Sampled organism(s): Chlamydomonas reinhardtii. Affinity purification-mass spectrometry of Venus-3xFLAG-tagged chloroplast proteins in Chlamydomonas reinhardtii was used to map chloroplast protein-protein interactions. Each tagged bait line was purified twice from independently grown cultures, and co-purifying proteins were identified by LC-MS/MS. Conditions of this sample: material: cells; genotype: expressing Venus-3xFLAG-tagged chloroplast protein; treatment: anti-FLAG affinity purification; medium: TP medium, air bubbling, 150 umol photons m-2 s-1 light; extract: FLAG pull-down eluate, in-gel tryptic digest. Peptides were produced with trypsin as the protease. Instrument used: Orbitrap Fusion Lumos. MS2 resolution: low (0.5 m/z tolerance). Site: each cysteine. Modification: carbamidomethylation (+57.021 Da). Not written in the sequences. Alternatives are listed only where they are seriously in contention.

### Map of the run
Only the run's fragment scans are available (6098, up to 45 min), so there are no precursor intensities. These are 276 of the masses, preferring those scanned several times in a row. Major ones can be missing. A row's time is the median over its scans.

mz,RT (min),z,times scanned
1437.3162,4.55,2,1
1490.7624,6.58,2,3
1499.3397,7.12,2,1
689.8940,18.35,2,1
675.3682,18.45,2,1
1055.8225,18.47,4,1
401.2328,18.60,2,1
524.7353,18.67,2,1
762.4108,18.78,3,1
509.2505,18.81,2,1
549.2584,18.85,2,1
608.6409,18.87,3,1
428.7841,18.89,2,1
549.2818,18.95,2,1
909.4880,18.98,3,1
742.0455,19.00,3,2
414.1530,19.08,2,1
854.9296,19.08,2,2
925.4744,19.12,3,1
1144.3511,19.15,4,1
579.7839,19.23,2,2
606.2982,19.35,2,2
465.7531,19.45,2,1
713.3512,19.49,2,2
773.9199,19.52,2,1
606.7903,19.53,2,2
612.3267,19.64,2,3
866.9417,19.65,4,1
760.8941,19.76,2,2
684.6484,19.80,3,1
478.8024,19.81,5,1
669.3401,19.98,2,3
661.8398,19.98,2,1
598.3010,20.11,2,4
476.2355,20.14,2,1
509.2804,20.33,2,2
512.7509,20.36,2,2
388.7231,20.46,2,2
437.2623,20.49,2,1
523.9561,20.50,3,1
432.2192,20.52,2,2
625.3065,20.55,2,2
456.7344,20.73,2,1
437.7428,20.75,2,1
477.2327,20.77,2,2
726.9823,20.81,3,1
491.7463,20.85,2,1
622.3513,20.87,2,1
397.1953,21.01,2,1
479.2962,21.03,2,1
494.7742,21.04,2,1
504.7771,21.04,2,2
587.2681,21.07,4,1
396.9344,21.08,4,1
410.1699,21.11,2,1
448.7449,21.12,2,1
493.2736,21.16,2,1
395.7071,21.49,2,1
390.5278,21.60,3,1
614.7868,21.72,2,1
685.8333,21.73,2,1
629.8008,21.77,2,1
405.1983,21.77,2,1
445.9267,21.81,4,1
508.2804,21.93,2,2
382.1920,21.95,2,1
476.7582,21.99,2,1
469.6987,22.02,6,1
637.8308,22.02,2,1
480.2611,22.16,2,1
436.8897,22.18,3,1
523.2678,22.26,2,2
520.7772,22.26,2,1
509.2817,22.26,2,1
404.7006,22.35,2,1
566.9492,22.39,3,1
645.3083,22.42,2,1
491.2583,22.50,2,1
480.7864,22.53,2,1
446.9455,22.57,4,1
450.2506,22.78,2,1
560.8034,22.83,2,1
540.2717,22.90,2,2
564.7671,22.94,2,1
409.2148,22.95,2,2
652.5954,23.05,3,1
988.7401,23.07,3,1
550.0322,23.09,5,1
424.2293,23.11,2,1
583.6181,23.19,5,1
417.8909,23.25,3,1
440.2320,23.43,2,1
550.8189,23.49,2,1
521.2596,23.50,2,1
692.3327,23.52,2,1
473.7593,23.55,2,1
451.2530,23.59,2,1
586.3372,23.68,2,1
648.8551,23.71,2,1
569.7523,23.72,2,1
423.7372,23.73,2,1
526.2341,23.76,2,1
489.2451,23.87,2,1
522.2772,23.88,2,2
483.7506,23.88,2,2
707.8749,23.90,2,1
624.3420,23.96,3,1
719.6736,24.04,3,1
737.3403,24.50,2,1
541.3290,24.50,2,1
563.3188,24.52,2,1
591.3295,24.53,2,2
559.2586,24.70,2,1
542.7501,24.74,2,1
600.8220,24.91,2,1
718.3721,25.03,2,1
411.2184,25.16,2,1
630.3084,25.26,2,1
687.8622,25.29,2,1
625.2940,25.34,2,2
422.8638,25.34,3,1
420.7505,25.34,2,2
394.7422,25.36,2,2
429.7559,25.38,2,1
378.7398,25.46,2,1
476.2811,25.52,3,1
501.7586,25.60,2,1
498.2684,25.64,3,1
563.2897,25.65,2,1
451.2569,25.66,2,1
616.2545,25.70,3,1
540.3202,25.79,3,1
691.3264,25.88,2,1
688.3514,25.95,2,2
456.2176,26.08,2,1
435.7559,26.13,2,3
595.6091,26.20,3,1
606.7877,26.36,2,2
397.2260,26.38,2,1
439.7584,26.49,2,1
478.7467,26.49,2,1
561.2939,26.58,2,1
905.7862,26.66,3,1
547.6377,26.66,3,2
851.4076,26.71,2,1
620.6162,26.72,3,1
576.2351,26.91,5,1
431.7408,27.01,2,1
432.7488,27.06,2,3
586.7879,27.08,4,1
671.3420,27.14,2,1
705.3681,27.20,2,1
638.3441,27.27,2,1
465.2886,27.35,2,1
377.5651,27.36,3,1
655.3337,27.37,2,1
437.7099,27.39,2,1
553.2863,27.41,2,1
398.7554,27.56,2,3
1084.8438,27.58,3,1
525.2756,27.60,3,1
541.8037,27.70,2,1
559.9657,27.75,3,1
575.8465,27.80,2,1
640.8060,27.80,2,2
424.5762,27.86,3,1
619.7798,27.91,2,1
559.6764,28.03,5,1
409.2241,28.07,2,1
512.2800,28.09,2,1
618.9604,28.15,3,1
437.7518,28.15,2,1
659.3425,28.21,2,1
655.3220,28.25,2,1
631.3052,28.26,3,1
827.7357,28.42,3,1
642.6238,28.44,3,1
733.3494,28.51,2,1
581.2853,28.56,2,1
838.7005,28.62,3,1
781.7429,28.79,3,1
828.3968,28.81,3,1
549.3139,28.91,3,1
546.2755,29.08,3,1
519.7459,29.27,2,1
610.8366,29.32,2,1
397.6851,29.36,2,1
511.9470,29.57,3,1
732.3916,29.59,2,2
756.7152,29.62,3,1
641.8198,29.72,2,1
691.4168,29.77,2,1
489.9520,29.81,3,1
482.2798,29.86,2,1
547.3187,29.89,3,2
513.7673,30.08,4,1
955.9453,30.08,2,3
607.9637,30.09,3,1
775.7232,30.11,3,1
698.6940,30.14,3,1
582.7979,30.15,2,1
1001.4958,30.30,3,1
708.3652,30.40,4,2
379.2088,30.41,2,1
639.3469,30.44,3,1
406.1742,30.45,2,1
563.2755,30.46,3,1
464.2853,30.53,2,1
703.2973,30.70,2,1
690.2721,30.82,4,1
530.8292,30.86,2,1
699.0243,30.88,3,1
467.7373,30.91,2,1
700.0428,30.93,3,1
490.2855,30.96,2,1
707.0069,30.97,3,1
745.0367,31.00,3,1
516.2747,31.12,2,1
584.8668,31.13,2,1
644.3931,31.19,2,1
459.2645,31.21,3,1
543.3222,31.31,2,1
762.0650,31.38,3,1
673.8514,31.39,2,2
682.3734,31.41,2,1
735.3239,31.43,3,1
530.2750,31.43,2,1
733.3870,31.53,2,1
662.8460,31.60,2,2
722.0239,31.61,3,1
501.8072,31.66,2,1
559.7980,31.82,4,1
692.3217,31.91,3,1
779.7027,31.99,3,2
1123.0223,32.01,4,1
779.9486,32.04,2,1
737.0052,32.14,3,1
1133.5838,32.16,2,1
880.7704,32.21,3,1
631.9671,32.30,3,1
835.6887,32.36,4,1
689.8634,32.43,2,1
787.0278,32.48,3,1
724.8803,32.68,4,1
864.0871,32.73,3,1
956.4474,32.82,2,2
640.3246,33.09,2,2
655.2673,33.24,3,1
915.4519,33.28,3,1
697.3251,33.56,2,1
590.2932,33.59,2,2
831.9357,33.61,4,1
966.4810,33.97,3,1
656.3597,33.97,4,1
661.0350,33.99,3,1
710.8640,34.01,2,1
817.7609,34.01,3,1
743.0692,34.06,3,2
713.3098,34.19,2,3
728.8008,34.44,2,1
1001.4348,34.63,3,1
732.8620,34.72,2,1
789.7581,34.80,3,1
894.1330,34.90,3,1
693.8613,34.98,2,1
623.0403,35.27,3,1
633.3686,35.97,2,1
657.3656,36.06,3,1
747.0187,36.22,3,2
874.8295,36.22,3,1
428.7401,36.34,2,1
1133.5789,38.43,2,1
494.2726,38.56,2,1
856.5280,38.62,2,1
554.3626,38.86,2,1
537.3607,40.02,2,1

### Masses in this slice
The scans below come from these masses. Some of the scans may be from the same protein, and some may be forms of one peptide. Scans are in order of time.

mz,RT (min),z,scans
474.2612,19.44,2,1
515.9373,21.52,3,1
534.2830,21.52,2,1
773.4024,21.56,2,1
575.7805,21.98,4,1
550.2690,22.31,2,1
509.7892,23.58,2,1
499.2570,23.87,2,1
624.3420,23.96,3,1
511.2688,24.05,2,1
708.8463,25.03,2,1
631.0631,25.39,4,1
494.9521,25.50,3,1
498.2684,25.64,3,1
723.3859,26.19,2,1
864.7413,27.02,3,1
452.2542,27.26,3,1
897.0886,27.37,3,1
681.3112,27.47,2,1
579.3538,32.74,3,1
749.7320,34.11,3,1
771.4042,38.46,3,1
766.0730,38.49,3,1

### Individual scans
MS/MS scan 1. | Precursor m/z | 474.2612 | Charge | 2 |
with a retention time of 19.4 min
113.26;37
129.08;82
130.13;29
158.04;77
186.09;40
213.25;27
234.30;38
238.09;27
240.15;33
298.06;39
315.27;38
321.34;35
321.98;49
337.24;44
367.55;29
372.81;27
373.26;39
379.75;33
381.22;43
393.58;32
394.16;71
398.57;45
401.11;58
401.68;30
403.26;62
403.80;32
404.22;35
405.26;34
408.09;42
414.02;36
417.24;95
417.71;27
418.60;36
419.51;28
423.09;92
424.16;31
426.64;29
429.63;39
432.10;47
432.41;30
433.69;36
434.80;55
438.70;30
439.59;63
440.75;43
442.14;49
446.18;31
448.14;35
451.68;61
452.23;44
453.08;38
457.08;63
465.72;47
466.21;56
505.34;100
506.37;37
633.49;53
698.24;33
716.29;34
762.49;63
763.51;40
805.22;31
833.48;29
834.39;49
Ranked matches: {"NAEKLASSK": "99%"}
Protein: Large ribosomal subunit protein bL28c (CHLRE_06g265800v5, A8HWS8)
Fragment annotation: 234.30: y(2) | 321.34: y(3) | 505.34: y(5) | 633.49: y(6) | 762.49: y(7) | 833.48: y(8) | 417.71: y(8)^2 | 186.09: b(2) | 315.27: b(3) | 372.81: y(7)-18^2 | 158.04: a(2) | 506.37: y(5) iso1 | 763.51: y(7) iso1

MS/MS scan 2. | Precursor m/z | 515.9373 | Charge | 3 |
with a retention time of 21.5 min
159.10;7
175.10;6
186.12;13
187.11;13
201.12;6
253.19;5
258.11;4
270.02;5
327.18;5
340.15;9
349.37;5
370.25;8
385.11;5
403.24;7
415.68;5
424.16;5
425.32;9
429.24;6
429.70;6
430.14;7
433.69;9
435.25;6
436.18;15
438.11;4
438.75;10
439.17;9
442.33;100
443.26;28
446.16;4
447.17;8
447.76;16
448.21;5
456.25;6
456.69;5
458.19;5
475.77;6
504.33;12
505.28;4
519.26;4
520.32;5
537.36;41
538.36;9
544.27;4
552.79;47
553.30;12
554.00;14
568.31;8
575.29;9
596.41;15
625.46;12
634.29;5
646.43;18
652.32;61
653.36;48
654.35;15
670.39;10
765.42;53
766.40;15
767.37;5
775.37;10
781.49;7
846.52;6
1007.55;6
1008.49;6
Ranked matches: {"IRGDPGGKLDTSSSR": "99%"}
Protein: HTH La-type RNA-binding domain-containing protein (CHLRE_10g441200v5, A0A2K3DAI3)
Fragment annotation: 349.37: y(3) | 436.18: y(4) | 537.36: y(5) | 652.32: y(6) | 765.42: y(7) | 447.17: y(8)^2 | 475.77: y(9)^2 | 1007.55: y(10) | 504.33: y(10)^2 | 552.79: y(11)^2 | 442.33: b(4) | 596.41: b(6) | 781.49: b(8) | 519.26: y(5)-18 | 520.32: y(5)-17 | 253.19: b(2)-17 | 425.32: b(4)-17 | 443.26: b(4) iso1 | 538.36: y(5) iso1 | 766.40: y(7) iso1

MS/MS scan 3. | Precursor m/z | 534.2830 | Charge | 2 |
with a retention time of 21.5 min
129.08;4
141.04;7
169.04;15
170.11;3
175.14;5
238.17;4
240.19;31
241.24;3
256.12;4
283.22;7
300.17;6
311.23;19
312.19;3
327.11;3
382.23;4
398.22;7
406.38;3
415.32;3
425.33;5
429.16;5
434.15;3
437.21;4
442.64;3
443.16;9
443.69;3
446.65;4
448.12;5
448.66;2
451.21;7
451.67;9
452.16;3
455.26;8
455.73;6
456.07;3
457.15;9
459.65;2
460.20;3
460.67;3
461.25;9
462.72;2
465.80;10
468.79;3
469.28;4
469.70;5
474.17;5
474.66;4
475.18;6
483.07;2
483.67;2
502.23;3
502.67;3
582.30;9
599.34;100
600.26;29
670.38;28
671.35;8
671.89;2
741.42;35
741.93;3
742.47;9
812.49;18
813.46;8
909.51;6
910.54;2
Ranked matches: {"ASPAAAPGGAAAR": "99%"}
Protein: RAP domain-containing protein (CHLRE_09g389541v5, A0A2K3DE07)
Fragment annotation: 175.14: y(1) | 502.23: y(6) | 599.34: y(7) | 670.38: y(8) | 741.42: y(9) | 812.49: y(10) | 909.51: y(11) | 256.12: b(3) | 327.11: b(4) | 398.22: b(5) | 469.28: b(6) | 582.30: y(7)-17 | 141.04: b(2)-18 | 238.17: b(3)-18 | 451.21: b(6)-18 | 600.26: y(7) iso1 | 671.35: y(8) iso1 | 813.46: y(10) iso1 | 910.54: y(11) iso1

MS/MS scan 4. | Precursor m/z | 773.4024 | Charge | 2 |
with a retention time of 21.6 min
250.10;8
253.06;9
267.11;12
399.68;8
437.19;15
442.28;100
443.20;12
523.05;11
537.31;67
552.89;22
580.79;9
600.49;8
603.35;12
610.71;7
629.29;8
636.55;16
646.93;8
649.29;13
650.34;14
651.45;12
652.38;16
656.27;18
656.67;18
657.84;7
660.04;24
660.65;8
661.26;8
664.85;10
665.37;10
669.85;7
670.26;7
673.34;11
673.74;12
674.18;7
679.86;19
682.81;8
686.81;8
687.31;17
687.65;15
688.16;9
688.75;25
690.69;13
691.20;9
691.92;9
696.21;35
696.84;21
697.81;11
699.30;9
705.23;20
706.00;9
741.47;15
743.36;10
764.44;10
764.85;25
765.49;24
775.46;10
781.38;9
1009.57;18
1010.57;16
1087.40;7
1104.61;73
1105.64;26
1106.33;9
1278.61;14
Same neutral mass as scan 2, at another charge and at about the same time. Recurring here: scan 2's b(4), b(8), y(5), y(6), y(7) and y(11)^2.
Ranked matches: {"IRGDPGGKLDTSSSR": "90%"}
Protein: HTH La-type RNA-binding domain-containing protein (CHLRE_10g441200v5, A0A2K3DAI3)
Fragment annotation: 537.31: y(5) | 652.38: y(6) | 765.49: y(7) | 1104.61: y(11) | 552.89: y(11)^2 | 442.28: b(4) | 781.38: b(8) | 1009.57: b(10) | 443.20: b(4) iso1 | 1105.64: y(11) iso1

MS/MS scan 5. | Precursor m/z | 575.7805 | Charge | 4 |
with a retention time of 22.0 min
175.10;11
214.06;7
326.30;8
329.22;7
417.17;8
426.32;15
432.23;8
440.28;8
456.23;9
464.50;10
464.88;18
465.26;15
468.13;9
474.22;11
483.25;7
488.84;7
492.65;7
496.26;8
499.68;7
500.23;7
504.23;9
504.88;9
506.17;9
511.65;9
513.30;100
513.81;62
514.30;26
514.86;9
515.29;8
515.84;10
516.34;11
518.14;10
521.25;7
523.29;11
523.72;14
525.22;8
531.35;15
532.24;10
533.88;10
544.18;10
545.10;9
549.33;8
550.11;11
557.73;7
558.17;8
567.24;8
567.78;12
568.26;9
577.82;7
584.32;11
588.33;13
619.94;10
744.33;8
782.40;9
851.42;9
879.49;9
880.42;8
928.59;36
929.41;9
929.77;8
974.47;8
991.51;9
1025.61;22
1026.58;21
Ranked matches: {"AKSGEDSSNDAAAAPPAEKADAVK": "90%"}
Protein: HTH La-type RNA-binding domain-containing protein (CHLRE_10g441200v5, A0A2K3DAI3)
Fragment annotation: 432.23: y(4) | 928.59: y(9) | 464.88: y(9)^2 | 1025.61: y(10) | 513.30: y(10)^2 | 584.32: y(12)^2 | 619.94: y(13)^2 | 513.81: y(16)^3 | 588.33: b(6) | 991.51: b(10) | 496.26: b(10)^2 | 567.24: b(12)^2 | 326.30: b(4)-18 | 456.23: b(5)-17 | 744.33: b(8)-18 | 974.47: b(10)-17 | 929.41: y(9) iso1

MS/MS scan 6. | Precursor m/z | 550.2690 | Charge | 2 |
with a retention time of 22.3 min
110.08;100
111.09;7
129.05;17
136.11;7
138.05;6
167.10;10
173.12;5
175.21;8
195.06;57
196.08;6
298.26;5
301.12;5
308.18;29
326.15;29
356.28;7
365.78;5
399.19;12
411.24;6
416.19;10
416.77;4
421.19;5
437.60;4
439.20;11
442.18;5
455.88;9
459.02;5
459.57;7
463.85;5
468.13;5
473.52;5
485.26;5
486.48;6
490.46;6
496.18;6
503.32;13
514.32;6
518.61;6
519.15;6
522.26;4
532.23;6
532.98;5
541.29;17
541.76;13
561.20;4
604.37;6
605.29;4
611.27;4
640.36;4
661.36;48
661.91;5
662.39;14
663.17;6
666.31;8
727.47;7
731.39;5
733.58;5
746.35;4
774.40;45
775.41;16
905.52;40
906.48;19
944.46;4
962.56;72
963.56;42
Ranked matches: {"HGMLGTSPSGR": "99%"}
Protein: HTH La-type RNA-binding domain-containing protein (CHLRE_10g441200v5, A0A2K3DAI3)
Fragment annotation: 175.21: y(1) | 416.19: y(4) | 503.32: y(5) | 604.37: y(6) | 661.36: y(7) | 774.40: y(8) | 905.52: y(9) | 962.56: y(10) | 195.06: b(2) | 326.15: b(3) | 439.20: b(4) | 496.18: b(5) | 301.12: y(3)-18 | 399.19: y(4)-17 | 485.26: y(5)-18 | 944.46: y(10)-18 | 308.18: b(3)-18 | 421.19: b(4)-18 | 666.31: b(7)-18 | 167.10: a(2) | 298.26: a(3) | 411.24: a(4) | 541.29: precursor-18^2 | 775.41: y(8) iso1 | 906.48: y(9) iso1 | 963.56: y(10) iso1

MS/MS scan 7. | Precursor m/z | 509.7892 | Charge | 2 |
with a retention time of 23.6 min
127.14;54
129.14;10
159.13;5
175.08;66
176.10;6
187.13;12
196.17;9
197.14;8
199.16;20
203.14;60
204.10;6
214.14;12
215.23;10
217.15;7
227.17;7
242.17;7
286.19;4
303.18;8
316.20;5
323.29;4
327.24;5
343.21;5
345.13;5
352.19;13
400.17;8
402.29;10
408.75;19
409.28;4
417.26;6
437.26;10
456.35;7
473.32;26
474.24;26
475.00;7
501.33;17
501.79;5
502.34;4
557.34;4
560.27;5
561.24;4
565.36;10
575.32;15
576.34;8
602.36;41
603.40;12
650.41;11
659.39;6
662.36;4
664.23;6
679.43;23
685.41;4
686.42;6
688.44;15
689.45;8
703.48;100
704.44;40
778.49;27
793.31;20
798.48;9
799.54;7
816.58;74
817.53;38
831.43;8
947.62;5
Ranked matches: {"AMLTEAVRK": "99%"}
Protein: HTH La-type RNA-binding domain-containing protein (CHLRE_10g441200v5, A0A2K3DAI3)
Fragment annotation: 303.18: y(2) | 402.29: y(3) | 473.32: y(4) | 602.36: y(5) | 703.48: y(6) | 352.19: y(6)^2 | 816.58: y(7) | 408.75: y(7)^2 | 947.62: y(8) | 474.24: y(8)^2 | 203.14: b(2) | 316.20: b(3) | 417.26: b(4) | 129.14: y(1)-18 | 286.19: y(2)-17 | 456.35: y(4)-17 | 685.41: y(6)-18 | 686.42: y(6)-17 | 798.48: y(7)-18 | 175.08: a(2) | 688.44: a(7) | 603.40: y(5) iso1 | 704.44: y(6) iso1 | 817.53: y(7) iso1

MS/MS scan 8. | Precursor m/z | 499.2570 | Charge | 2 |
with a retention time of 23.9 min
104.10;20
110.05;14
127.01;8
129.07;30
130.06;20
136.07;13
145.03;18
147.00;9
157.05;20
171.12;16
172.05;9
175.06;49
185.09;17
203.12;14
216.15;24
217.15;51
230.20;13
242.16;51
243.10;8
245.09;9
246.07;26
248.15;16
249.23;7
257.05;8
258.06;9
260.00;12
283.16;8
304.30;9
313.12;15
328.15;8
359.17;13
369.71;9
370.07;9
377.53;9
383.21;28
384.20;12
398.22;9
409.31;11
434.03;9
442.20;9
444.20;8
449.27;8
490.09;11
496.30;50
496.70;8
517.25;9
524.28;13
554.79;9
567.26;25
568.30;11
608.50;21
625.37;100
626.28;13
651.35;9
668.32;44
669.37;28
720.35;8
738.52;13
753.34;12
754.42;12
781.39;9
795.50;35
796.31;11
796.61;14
Ranked matches: {"DSGLEIHAR": "99%"}
Protein: HTH La-type RNA-binding domain-containing protein (CHLRE_10g441200v5, A0A2K3DAI3)
Fragment annotation: 246.07: y(2) | 383.21: y(3) | 496.30: y(4) | 625.37: y(5) | 738.52: y(6) | 369.71: y(6)^2 | 795.50: y(7) | 398.22: y(7)^2 | 203.12: b(2) | 260.00: b(3) | 185.09: b(2)-18 | 242.16: b(3)-18 | 175.06: a(2) or y(1) | 110.05: immonium H | 626.28: y(5) iso1 | 796.31: y(7) iso1

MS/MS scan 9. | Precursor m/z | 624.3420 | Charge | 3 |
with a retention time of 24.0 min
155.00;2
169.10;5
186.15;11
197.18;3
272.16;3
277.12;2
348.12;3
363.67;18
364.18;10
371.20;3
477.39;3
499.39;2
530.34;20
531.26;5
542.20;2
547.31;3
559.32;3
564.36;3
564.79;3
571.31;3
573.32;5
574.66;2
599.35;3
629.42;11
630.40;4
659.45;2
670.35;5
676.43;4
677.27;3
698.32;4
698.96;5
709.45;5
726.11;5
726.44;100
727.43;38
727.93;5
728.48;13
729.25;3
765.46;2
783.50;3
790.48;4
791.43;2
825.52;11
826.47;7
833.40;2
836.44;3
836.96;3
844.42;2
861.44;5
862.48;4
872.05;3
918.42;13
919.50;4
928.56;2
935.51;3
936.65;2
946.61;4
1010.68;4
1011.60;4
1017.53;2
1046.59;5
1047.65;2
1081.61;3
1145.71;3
Ranked matches: {"KAYLAENAGKVPVGSNPR": "99%"}
Protein: Large ribosomal subunit protein bL28c (CHLRE_06g265800v5, A8HWS8)
Fragment annotation: 272.16: y(2) | 530.34: y(5) | 629.42: y(6) | 726.44: y(7) | 363.67: y(7)^2 | 825.52: y(8) | 477.39: y(9)^2 | 1010.68: y(10) | 1081.61: y(11) | 872.05: y(17)^2 | 547.31: b(5) | 676.43: b(6) | 790.48: b(7) | 861.44: b(8) | 918.42: b(9) | 1046.59: b(10) | 1145.71: b(11) | 709.45: y(7)-17 | 531.26: y(5) iso1 | 630.40: y(6) iso1 | 727.43: y(7) iso1 | 826.47: y(8) iso1 | 862.48: b(8) iso1 | 919.50: b(9) iso1 | 1047.65: b(10) iso1

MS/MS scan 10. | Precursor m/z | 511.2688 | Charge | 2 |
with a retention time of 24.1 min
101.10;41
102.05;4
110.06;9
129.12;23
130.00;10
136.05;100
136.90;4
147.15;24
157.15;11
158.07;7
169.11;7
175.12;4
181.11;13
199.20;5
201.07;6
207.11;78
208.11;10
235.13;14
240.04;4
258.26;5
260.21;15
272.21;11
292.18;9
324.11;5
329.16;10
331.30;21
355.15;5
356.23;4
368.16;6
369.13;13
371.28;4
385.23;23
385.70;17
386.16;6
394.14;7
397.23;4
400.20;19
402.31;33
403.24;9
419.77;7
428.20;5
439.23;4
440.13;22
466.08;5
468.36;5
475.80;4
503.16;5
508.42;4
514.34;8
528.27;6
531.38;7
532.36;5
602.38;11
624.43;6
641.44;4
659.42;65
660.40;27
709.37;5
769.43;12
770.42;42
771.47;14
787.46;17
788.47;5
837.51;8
Ranked matches: {"AYQGAEAALK": "99%"}
Protein: Uncharacterized protein (CHLRE_12g497350v5, A0A2K3D3G3)
Fragment annotation: 147.15: y(1) | 260.21: y(2) | 331.30: y(3) | 402.31: y(4) | 531.38: y(5) | 602.38: y(6) | 659.42: y(7) | 787.46: y(8) | 475.80: y(9)^2 | 235.13: b(2) | 129.12: y(1)-18 | 514.34: y(5)-17 | 641.44: y(7)-18 | 769.43: y(8)-18 | 770.42: y(8)-17 | 207.11: a(2) | 385.23: y(4)-17 or y(8)-18^2 | 136.05: immonium Y | 660.40: y(7) iso1 | 771.47: y(8)-17 iso1 | 788.47: y(8) iso1

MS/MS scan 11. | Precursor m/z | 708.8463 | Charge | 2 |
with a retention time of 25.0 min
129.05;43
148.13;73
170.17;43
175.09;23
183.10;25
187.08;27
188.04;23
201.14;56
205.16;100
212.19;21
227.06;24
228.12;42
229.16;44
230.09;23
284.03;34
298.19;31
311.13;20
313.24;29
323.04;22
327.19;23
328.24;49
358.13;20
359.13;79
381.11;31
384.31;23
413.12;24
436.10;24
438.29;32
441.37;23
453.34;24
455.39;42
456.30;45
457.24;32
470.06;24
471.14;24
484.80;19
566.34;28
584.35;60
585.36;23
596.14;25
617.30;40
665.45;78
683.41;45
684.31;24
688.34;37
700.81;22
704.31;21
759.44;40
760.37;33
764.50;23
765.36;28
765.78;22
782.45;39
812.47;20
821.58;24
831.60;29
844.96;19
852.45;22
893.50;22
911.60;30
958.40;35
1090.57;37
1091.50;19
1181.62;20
Ranked matches: {"EVVKQVVEEGDGE": "99%"}
Protein: Uncharacterized protein (CHLRE_09g400550v5, A0A2K3DCU4)
Fragment annotation: 148.13: y(1) | 205.16: y(2) | 229.16: b(2) | 328.24: b(3) | 456.30: b(4) | 584.35: b(5) | 683.41: b(6) | 782.45: b(7) | 911.60: b(8) | 187.08: y(2)-18 | 438.29: b(4)-18 | 566.34: b(5)-18 | 665.45: b(6)-18 | 764.50: b(7)-18 | 893.50: b(8)-18 | 201.14: a(2) | 585.36: b(5) iso1 | 684.31: b(6) iso1

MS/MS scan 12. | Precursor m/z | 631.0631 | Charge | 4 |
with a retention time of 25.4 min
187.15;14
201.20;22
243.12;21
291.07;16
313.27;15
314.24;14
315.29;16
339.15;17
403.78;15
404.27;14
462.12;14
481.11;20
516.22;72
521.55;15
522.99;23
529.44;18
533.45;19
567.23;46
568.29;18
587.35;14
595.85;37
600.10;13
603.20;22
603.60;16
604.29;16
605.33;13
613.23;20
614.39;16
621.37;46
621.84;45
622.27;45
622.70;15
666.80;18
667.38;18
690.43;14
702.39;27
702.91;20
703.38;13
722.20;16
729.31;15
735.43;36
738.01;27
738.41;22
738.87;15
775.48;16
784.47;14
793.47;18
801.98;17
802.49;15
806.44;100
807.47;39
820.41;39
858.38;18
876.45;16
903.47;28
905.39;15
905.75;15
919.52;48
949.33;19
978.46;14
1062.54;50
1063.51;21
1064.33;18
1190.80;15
Ranked matches: {"DLSHNPAALQAAAAKGEEGSSPQSGK": "99%"}
Protein: HTH La-type RNA-binding domain-containing protein (CHLRE_10g441200v5, A0A2K3DAI3)
Fragment annotation: 291.07: y(3) | 516.22: y(5) | 690.43: y(7) | 876.45: y(9) | 1062.54: y(11) | 702.39: y(15)^2 | 738.01: y(16)^2 | 801.98: y(17)^2 | 567.23: b(5) | 735.43: b(7) | 806.44: b(8) | 403.78: b(8)^2 | 919.52: b(9) | 187.15: y(2)-17 | 621.84: b(13)-18^2 | 201.20: a(2) | 666.80: y(14)^2 or b(14)^2 | 858.38: y(18)^2 or y(9)-18 | 568.29: b(5) iso1 | 807.47: b(8) iso1 | 1063.51: y(11) iso1

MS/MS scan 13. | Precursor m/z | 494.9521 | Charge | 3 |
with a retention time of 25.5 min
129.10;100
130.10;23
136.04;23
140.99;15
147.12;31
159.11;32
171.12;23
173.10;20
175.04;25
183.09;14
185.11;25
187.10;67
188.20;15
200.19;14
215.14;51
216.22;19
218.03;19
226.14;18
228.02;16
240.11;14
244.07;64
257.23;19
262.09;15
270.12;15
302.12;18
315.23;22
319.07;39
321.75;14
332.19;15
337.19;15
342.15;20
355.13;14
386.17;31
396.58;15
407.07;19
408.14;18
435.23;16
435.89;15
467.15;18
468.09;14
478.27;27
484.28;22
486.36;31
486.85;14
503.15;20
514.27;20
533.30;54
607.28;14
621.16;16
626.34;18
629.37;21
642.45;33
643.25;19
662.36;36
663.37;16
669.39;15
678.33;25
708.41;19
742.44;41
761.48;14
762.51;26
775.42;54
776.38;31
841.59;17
Ranked matches: {"KAGWAQVLKQEPK": "99%"}
Protein: HTH La-type RNA-binding domain-containing protein (CHLRE_10g441200v5, A0A2K3DAI3)
Fragment annotation: 147.12: y(1) | 244.07: y(2) | 187.10: y(3)^2 | 629.37: y(5) | 742.44: y(6) | 841.59: y(7) | 200.19: b(2) | 257.23: b(3) | 514.27: b(5) | 321.75: b(6)^2 | 226.14: y(2)-18 | 484.28: y(4)-17 | 183.09: b(2)-17 | 240.11: b(3)-17 | 129.10: b(3)^2 or y(1)-18 | 642.45: y(11)^2 or b(6) | 159.11: immonium W

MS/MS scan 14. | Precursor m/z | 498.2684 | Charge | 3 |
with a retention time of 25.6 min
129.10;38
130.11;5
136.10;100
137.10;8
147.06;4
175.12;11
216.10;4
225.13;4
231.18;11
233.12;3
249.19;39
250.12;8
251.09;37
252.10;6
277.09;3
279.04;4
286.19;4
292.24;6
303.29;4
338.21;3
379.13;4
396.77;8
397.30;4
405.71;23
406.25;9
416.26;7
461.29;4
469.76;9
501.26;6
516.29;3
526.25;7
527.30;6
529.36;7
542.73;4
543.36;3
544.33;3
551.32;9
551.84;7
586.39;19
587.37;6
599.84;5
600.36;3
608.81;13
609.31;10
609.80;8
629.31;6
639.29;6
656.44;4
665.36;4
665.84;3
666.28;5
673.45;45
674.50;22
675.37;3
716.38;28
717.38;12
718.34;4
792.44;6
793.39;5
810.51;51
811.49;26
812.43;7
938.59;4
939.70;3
Ranked matches: {"YIDYKHSGLLQR": "99%"}
Protein: Small ribosomal subunit protein bS18c (rps18, O20032)
Fragment annotation: 175.12: y(1) | 303.29: y(2) | 416.26: y(3) | 529.36: y(4) | 586.39: y(5) | 673.45: y(6) | 810.51: y(7) | 405.71: y(7)^2 | 938.59: y(8) | 469.76: y(8)^2 | 551.32: y(9)^2 | 608.81: y(10)^2 | 277.09: b(2) | 286.19: y(2)-17 | 249.19: a(2) | 136.10: immonium Y | 587.37: y(5) iso1 | 674.50: y(6) iso1 | 811.49: y(7) iso1

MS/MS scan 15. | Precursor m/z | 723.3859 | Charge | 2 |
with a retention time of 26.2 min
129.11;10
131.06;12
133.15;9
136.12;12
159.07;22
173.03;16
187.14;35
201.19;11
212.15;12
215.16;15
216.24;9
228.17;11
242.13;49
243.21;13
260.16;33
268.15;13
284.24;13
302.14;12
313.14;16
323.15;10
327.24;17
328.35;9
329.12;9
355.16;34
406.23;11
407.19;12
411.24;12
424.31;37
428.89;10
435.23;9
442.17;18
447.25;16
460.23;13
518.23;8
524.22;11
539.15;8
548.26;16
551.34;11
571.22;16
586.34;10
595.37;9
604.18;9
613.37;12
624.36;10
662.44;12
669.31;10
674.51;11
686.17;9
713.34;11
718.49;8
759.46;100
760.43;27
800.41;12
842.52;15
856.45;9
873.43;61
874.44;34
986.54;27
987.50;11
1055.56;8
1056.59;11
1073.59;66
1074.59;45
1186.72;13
Ranked matches: {"SATISLNPNTSAAAK": "99%"}
Protein: RAP domain-containing protein (CHLRE_09g389541v5, A0A2K3DE07)
Fragment annotation: 447.25: y(5) | 548.26: y(6) | 662.44: y(7) | 759.46: y(8) | 873.43: y(9) | 986.54: y(10) | 1073.59: y(11) | 1186.72: y(12) | 159.07: b(2) | 260.16: b(3) | 460.23: b(5) | 129.11: y(1)-18 | 856.45: y(9)-17 | 1055.56: y(11)-18 | 242.13: b(3)-18 | 355.16: b(4)-18 | 442.17: b(5)-18 | 669.31: b(7)-18 | 131.06: a(2) | 760.43: y(8) iso1 | 874.44: y(9) iso1 | 987.50: y(10) iso1 | 1074.59: y(11) iso1

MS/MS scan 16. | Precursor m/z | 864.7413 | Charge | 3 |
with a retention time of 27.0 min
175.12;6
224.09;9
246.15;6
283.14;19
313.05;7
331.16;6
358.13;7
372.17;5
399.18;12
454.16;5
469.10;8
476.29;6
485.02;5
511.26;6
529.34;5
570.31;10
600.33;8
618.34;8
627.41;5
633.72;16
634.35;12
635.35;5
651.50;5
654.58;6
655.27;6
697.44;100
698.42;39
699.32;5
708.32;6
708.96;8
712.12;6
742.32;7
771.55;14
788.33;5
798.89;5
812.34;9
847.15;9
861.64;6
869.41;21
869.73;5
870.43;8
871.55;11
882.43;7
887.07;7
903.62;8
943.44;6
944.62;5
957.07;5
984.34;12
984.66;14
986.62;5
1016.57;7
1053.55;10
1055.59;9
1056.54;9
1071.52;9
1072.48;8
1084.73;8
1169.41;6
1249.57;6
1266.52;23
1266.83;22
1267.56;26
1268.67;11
Ranked matches: {"QALTGGDGAGDAGPSAPNADGDPASGPLR": "90%"}
Protein: RAP domain-containing protein (CHLRE_09g389541v5, A0A2K3DE07)
Fragment annotation: 175.12: y(1) | 529.34: y(5) | 600.33: y(6) | 697.44: y(7) | 812.34: y(8) | 869.41: y(9) | 984.66: y(10) | 1055.59: y(11) | 1169.41: y(12) | 1266.52: y(13) | 633.72: y(13)^2 | 771.55: b(9) | 943.44: b(11) | 1071.52: b(13) | 1249.57: y(13)-17 | 1053.55: b(13)-18 | 698.42: y(7) iso1

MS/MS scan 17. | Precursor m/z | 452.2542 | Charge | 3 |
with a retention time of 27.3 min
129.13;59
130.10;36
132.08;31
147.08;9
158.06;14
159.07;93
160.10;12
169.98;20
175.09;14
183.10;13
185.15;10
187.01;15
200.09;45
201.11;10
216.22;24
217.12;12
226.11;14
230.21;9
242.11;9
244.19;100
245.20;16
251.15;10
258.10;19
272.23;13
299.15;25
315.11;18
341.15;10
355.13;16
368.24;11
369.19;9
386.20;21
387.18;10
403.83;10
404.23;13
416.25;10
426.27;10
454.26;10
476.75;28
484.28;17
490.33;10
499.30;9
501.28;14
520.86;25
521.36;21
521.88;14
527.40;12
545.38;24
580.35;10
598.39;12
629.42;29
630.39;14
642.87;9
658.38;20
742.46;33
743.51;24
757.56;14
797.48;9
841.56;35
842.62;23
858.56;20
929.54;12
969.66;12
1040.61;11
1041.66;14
Relative to scan 13, this peptide measures about 128.09 Da lighter. Recurring here: that scan's y(1), y(2), y(5), y(6) and y(7). Shifted by that mass: scan 13's b(3) to 129.13 (b(2) here), b(5) to 386.20 (b(4) here).
Ranked matches: {"AGWAQVLKQEPK": "99%"}
Protein: HTH La-type RNA-binding domain-containing protein (CHLRE_10g441200v5, A0A2K3DAI3)
Fragment annotation: 147.08: y(1) | 244.19: y(2) | 501.28: y(4) | 251.15: y(4)^2 | 629.42: y(5) | 742.46: y(6) | 841.56: y(7) | 969.66: y(8) | 1040.61: y(9) | 520.86: y(9)^2 | 129.13: b(2) | 386.20: b(4) | 484.28: y(4)-17 | 368.24: b(4)-18 | 159.07: immonium W | 630.39: y(5) iso1 | 842.62: y(7) iso1

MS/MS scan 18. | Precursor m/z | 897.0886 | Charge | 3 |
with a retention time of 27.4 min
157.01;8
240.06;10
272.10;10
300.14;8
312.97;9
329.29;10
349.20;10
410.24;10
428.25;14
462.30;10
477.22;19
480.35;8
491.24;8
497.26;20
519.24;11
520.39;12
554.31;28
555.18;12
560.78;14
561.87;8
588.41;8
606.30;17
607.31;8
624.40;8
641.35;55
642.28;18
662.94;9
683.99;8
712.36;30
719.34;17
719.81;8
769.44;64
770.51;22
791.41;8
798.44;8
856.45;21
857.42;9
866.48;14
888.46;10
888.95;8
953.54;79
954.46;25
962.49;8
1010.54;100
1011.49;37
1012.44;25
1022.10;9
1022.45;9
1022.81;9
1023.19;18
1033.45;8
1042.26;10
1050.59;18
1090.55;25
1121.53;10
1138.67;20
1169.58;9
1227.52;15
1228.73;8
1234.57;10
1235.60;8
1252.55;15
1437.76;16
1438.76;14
Ranked matches: no peptide assigned

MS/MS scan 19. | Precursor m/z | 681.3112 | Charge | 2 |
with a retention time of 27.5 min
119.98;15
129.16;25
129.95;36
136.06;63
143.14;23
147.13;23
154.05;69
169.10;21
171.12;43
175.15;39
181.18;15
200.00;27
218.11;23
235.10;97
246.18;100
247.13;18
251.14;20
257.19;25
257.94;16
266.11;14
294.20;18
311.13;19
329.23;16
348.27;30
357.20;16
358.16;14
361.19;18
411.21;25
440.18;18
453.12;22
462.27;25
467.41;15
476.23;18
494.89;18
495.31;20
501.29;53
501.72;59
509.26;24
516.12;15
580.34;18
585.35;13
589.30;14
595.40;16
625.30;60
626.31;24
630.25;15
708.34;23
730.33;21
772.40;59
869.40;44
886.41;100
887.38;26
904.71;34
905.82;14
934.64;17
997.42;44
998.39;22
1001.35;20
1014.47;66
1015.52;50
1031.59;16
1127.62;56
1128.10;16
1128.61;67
Ranked matches: {"SM[Oxidation]LQNFYTDAR": "99%"}
Protein: Uncharacterized protein (CHLRE_12g497350v5, A0A2K3D3G3)
Fragment annotation: 175.15: y(1) | 246.18: y(2) | 361.19: y(3) | 462.27: y(4) | 625.30: y(5) | 772.40: y(6) | 886.41: y(7) | 1014.47: y(8) | 1127.62: y(9) | 235.10: b(2) | 348.27: b(3) | 476.23: b(4) | 1001.35: b(8) | 119.98: immonium F | 136.06: immonium Y | 626.31: y(5) iso1 | 887.38: y(7) iso1 | 1015.52: y(8) iso1

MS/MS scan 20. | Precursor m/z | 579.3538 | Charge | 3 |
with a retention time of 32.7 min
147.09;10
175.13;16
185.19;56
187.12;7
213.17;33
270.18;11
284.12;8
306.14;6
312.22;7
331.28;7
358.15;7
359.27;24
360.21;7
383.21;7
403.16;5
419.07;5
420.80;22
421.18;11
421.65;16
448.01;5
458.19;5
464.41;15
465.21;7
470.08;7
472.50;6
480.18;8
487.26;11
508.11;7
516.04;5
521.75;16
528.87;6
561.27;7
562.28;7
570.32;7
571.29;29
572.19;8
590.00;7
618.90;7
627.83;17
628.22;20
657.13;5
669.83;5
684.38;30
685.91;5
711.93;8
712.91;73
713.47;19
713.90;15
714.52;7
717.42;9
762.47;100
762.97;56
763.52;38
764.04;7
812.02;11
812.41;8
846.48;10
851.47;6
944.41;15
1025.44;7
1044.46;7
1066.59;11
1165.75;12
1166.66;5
Ranked matches: {"LVVGLLVSDRPIDALR": "99%"}
Protein: Uncharacterized protein (CHLRE_12g497350v5, A0A2K3D3G3)
Fragment annotation: 175.13: y(1) | 359.27: y(3) | 684.38: y(6) | 420.80: y(7)^2 | 521.75: y(9)^2 | 571.29: y(10)^2 | 628.22: y(11)^2 | 712.91: y(13)^2 | 762.47: y(14)^2 | 812.02: y(15)^2 | 213.17: b(2) | 312.22: b(3) | 270.18: y(2)-18 | 570.32: y(5)-17 | 464.41: b(5)-18 | 185.19: a(2) | 284.12: a(3) | 360.21: y(3) iso1

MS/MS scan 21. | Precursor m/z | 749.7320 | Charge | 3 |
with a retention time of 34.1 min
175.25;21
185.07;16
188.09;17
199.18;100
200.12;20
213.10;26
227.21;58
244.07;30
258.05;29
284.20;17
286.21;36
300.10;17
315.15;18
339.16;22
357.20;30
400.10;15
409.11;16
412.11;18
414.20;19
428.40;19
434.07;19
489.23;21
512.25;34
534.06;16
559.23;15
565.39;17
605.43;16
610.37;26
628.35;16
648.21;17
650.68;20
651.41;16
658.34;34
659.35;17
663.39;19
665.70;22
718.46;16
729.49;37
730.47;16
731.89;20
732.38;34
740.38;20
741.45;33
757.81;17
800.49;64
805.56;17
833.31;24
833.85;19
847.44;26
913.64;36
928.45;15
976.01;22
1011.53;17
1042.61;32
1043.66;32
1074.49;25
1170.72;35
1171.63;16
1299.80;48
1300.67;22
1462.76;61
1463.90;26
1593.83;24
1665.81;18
Ranked matches: {"LIADGLAMYEQELAAQINKR": "99%"}
Protein: HTH La-type RNA-binding domain-containing protein (CHLRE_10g441200v5, A0A2K3DAI3)
Fragment annotation: 175.25: y(1) | 658.34: y(5) | 729.49: y(6) | 800.49: y(7) | 913.64: y(8) | 1042.61: y(9) | 1170.72: y(10) | 1299.80: y(11) | 434.07: y(11)^3 | 1462.76: y(12) | 732.38: y(12)^2 | 1593.83: y(13) | 833.31: y(14)^2 | 227.21: b(2) | 286.21: y(2)-17 | 565.39: b(6)-18 | 199.18: a(2) | 650.68: y(11)^2 or y(17)^3 | 659.35: y(5) iso1 | 730.47: y(6) iso1 | 1171.63: y(10) iso1 | 1300.67: y(11) iso1 | 1463.90: y(12) iso1

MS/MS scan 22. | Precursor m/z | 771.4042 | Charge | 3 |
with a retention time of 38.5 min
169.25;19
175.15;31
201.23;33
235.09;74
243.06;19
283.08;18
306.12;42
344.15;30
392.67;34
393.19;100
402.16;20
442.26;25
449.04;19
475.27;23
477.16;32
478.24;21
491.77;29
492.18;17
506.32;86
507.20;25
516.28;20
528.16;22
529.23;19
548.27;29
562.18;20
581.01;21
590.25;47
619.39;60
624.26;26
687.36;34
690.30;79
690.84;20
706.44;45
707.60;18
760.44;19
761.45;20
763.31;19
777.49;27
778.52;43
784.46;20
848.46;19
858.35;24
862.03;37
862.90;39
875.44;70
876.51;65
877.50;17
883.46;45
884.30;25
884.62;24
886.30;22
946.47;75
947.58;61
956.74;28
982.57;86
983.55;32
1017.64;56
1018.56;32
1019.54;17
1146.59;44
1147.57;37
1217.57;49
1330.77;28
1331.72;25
Ranked matches: {"SM[Oxidation]LELPPVVLAEAANAALAEMR": "99%"}
Protein: Uncharacterized protein (CHLRE_12g497350v5, A0A2K3D3G3)
Fragment annotation: 175.15: y(1) | 306.12: y(2) | 506.32: y(4) | 619.39: y(5) | 690.30: y(6) | 761.45: y(7) | 875.44: y(8) | 946.47: y(9) | 1017.64: y(10) | 1146.59: y(11) | 1217.57: y(12) | 1330.77: y(13) | 862.03: y(17)^2 | 235.09: b(2) | 477.16: b(4) | 590.25: b(5) | 687.36: b(6) | 784.46: b(7) | 883.46: b(8) | 442.26: b(8)^2 | 982.57: b(9) | 491.77: b(9)^2 | 548.27: b(10)^2 | 858.35: y(8)-17 | 507.20: y(4) iso1 | 884.30: b(8) iso1 | 983.55: b(9) iso1 | 1018.56: y(10) iso1 | 1147.57: y(11) iso1 | 1331.72: y(13) iso1

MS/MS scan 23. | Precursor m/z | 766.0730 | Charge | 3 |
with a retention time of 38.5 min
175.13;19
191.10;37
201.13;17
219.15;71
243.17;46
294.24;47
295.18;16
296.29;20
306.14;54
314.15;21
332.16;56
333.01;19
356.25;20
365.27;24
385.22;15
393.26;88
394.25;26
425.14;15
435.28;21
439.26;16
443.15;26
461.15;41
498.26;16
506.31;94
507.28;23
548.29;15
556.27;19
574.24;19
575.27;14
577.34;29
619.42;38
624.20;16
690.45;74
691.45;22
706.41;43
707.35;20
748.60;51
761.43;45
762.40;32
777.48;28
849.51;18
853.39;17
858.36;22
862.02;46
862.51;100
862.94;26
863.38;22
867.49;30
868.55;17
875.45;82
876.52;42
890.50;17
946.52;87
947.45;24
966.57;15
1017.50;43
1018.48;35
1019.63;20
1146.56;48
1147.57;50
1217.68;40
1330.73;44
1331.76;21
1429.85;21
Relative to scan 22, this peptide measures about 15.99 Da lighter. Shared peaks include scan 22's y(7), y(8), y(9), y(10), y(11), y(12), y(13) and y(17)^2. Moved by the same mass: that scan's b(2) to 219.15, b(4) to 461.15, b(8) to 867.49, b(9) to 966.57.
Ranked matches: {"SMLELPPVVLAEAANAALAEMR": "99%"}
Protein: Uncharacterized protein (CHLRE_12g497350v5, A0A2K3D3G3)
Fragment annotation: 175.13: y(1) | 306.14: y(2) | 435.28: y(3) | 506.31: y(4) | 619.42: y(5) | 690.45: y(6) | 761.43: y(7) | 875.45: y(8) | 946.52: y(9) | 1017.50: y(10) | 1146.56: y(11) | 1217.68: y(12) | 1330.73: y(13) | 1429.85: y(14) | 862.02: y(17)^2 | 219.15: b(2) | 332.16: b(3) | 461.15: b(4) | 867.49: b(8) | 966.57: b(9) | 858.36: y(8)-17 | 201.13: b(2)-18 | 314.15: b(3)-18 | 443.15: b(4)-18 | 556.27: b(5)-18 | 849.51: b(8)-18 | 191.10: a(2) | 574.24: b(5) or y(11)^2 | 507.28: y(4) iso1 | 691.45: y(6) iso1 | 868.55: b(8) iso1 | 876.52: y(8) iso1 | 947.45: y(9) iso1 | 1018.48: y(10) iso1 | 1331.76: y(13) iso1

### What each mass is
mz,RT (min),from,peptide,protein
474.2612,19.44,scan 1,NAEKLASSK,Large ribosomal subunit protein bL28c (A8HWS8)
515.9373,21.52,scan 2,IRGDPGGKLDTSSSR,HTH La-type RNA-binding domain-containing protein (A0A2K3DAI3)
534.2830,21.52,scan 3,ASPAAAPGGAAAR,RAP domain-containing protein (A0A2K3DE07)
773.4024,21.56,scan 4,IRGDPGGKLDTSSSR,HTH La-type RNA-binding domain-containing protein (A0A2K3DAI3)
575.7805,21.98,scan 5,AKSGEDSSNDAAAAPPAEKADAVK,HTH La-type RNA-binding domain-containing protein (A0A2K3DAI3)
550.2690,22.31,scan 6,HGMLGTSPSGR,HTH La-type RNA-binding domain-containing protein (A0A2K3DAI3)
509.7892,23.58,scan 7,AMLTEAVRK,HTH La-type RNA-binding domain-containing protein (A0A2K3DAI3)
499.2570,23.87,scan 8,DSGLEIHAR,HTH La-type RNA-binding domain-containing protein (A0A2K3DAI3)
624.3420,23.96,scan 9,KAYLAENAGKVPVGSNPR,Large ribosomal subunit protein bL28c (A8HWS8)
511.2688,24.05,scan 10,AYQGAEAALK,Uncharacterized protein (A0A2K3D3G3)
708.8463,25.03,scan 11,EVVKQVVEEGDGE,Uncharacterized protein (A0A2K3DCU4)
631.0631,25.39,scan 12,DLSHNPAALQAAAAKGEEGSSPQSGK,HTH La-type RNA-binding domain-containing protein (A0A2K3DAI3)
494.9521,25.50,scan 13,KAGWAQVLKQEPK,HTH La-type RNA-binding domain-containing protein (A0A2K3DAI3)
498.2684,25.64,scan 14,YIDYKHSGLLQR,rps18
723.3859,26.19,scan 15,SATISLNPNTSAAAK,RAP domain-containing protein (A0A2K3DE07)
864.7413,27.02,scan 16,QALTGGDGAGDAGPSAPNADGDPASGPLR,RAP domain-containing protein (A0A2K3DE07)
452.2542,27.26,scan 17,AGWAQVLKQEPK,HTH La-type RNA-binding domain-containing protein (A0A2K3DAI3)
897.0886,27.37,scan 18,no label,-
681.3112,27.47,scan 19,SM[Oxidation]LQNFYTDAR,Uncharacterized protein (A0A2K3D3G3)
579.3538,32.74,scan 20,LVVGLLVSDRPIDALR,Uncharacterized protein (A0A2K3D3G3)
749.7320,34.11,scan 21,LIADGLAMYEQELAAQINKR,HTH La-type RNA-binding domain-containing protein (A0A2K3DAI3)
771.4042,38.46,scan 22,SM[Oxidation]LELPPVVLAEAANAALAEMR,Uncharacterized protein (A0A2K3D3G3)
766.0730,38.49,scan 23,SMLELPPVVLAEAANAALAEMR,Uncharacterized protein (A0A2K3D3G3)

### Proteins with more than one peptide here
- Scans 1 and 9: 2 peptides of Large ribosomal subunit protein bL28c (CHLRE_06g265800v5, A8HWS8). These scans cover residues 120-137 and 141-149 of its 195 residues.
- Scans 2, 4, 5, 6, 7, 8, 12, 13, 17 and 21: 9 peptides of HTH La-type RNA-binding domain-containing protein (CHLRE_10g441200v5, A0A2K3DAI3). These scans cover residues 35-71, 417-425, 509-534, 673-707, 804-814 and 957-965 of its 1018 residues.
- Scans 3, 15 and 16: 3 peptides of RAP domain-containing protein (CHLRE_09g389541v5, A0A2K3DE07). These scans cover residues 102-130, 745-757 and 1046-1060 of its 1248 residues.
- Scans 10, 19, 20, 22 and 23: 4 peptides of Uncharacterized protein (CHLRE_12g497350v5, A0A2K3D3G3). These scans cover residues 332-342, 468-483, 1275-1296 and 1500-1509 of its 1801 residues.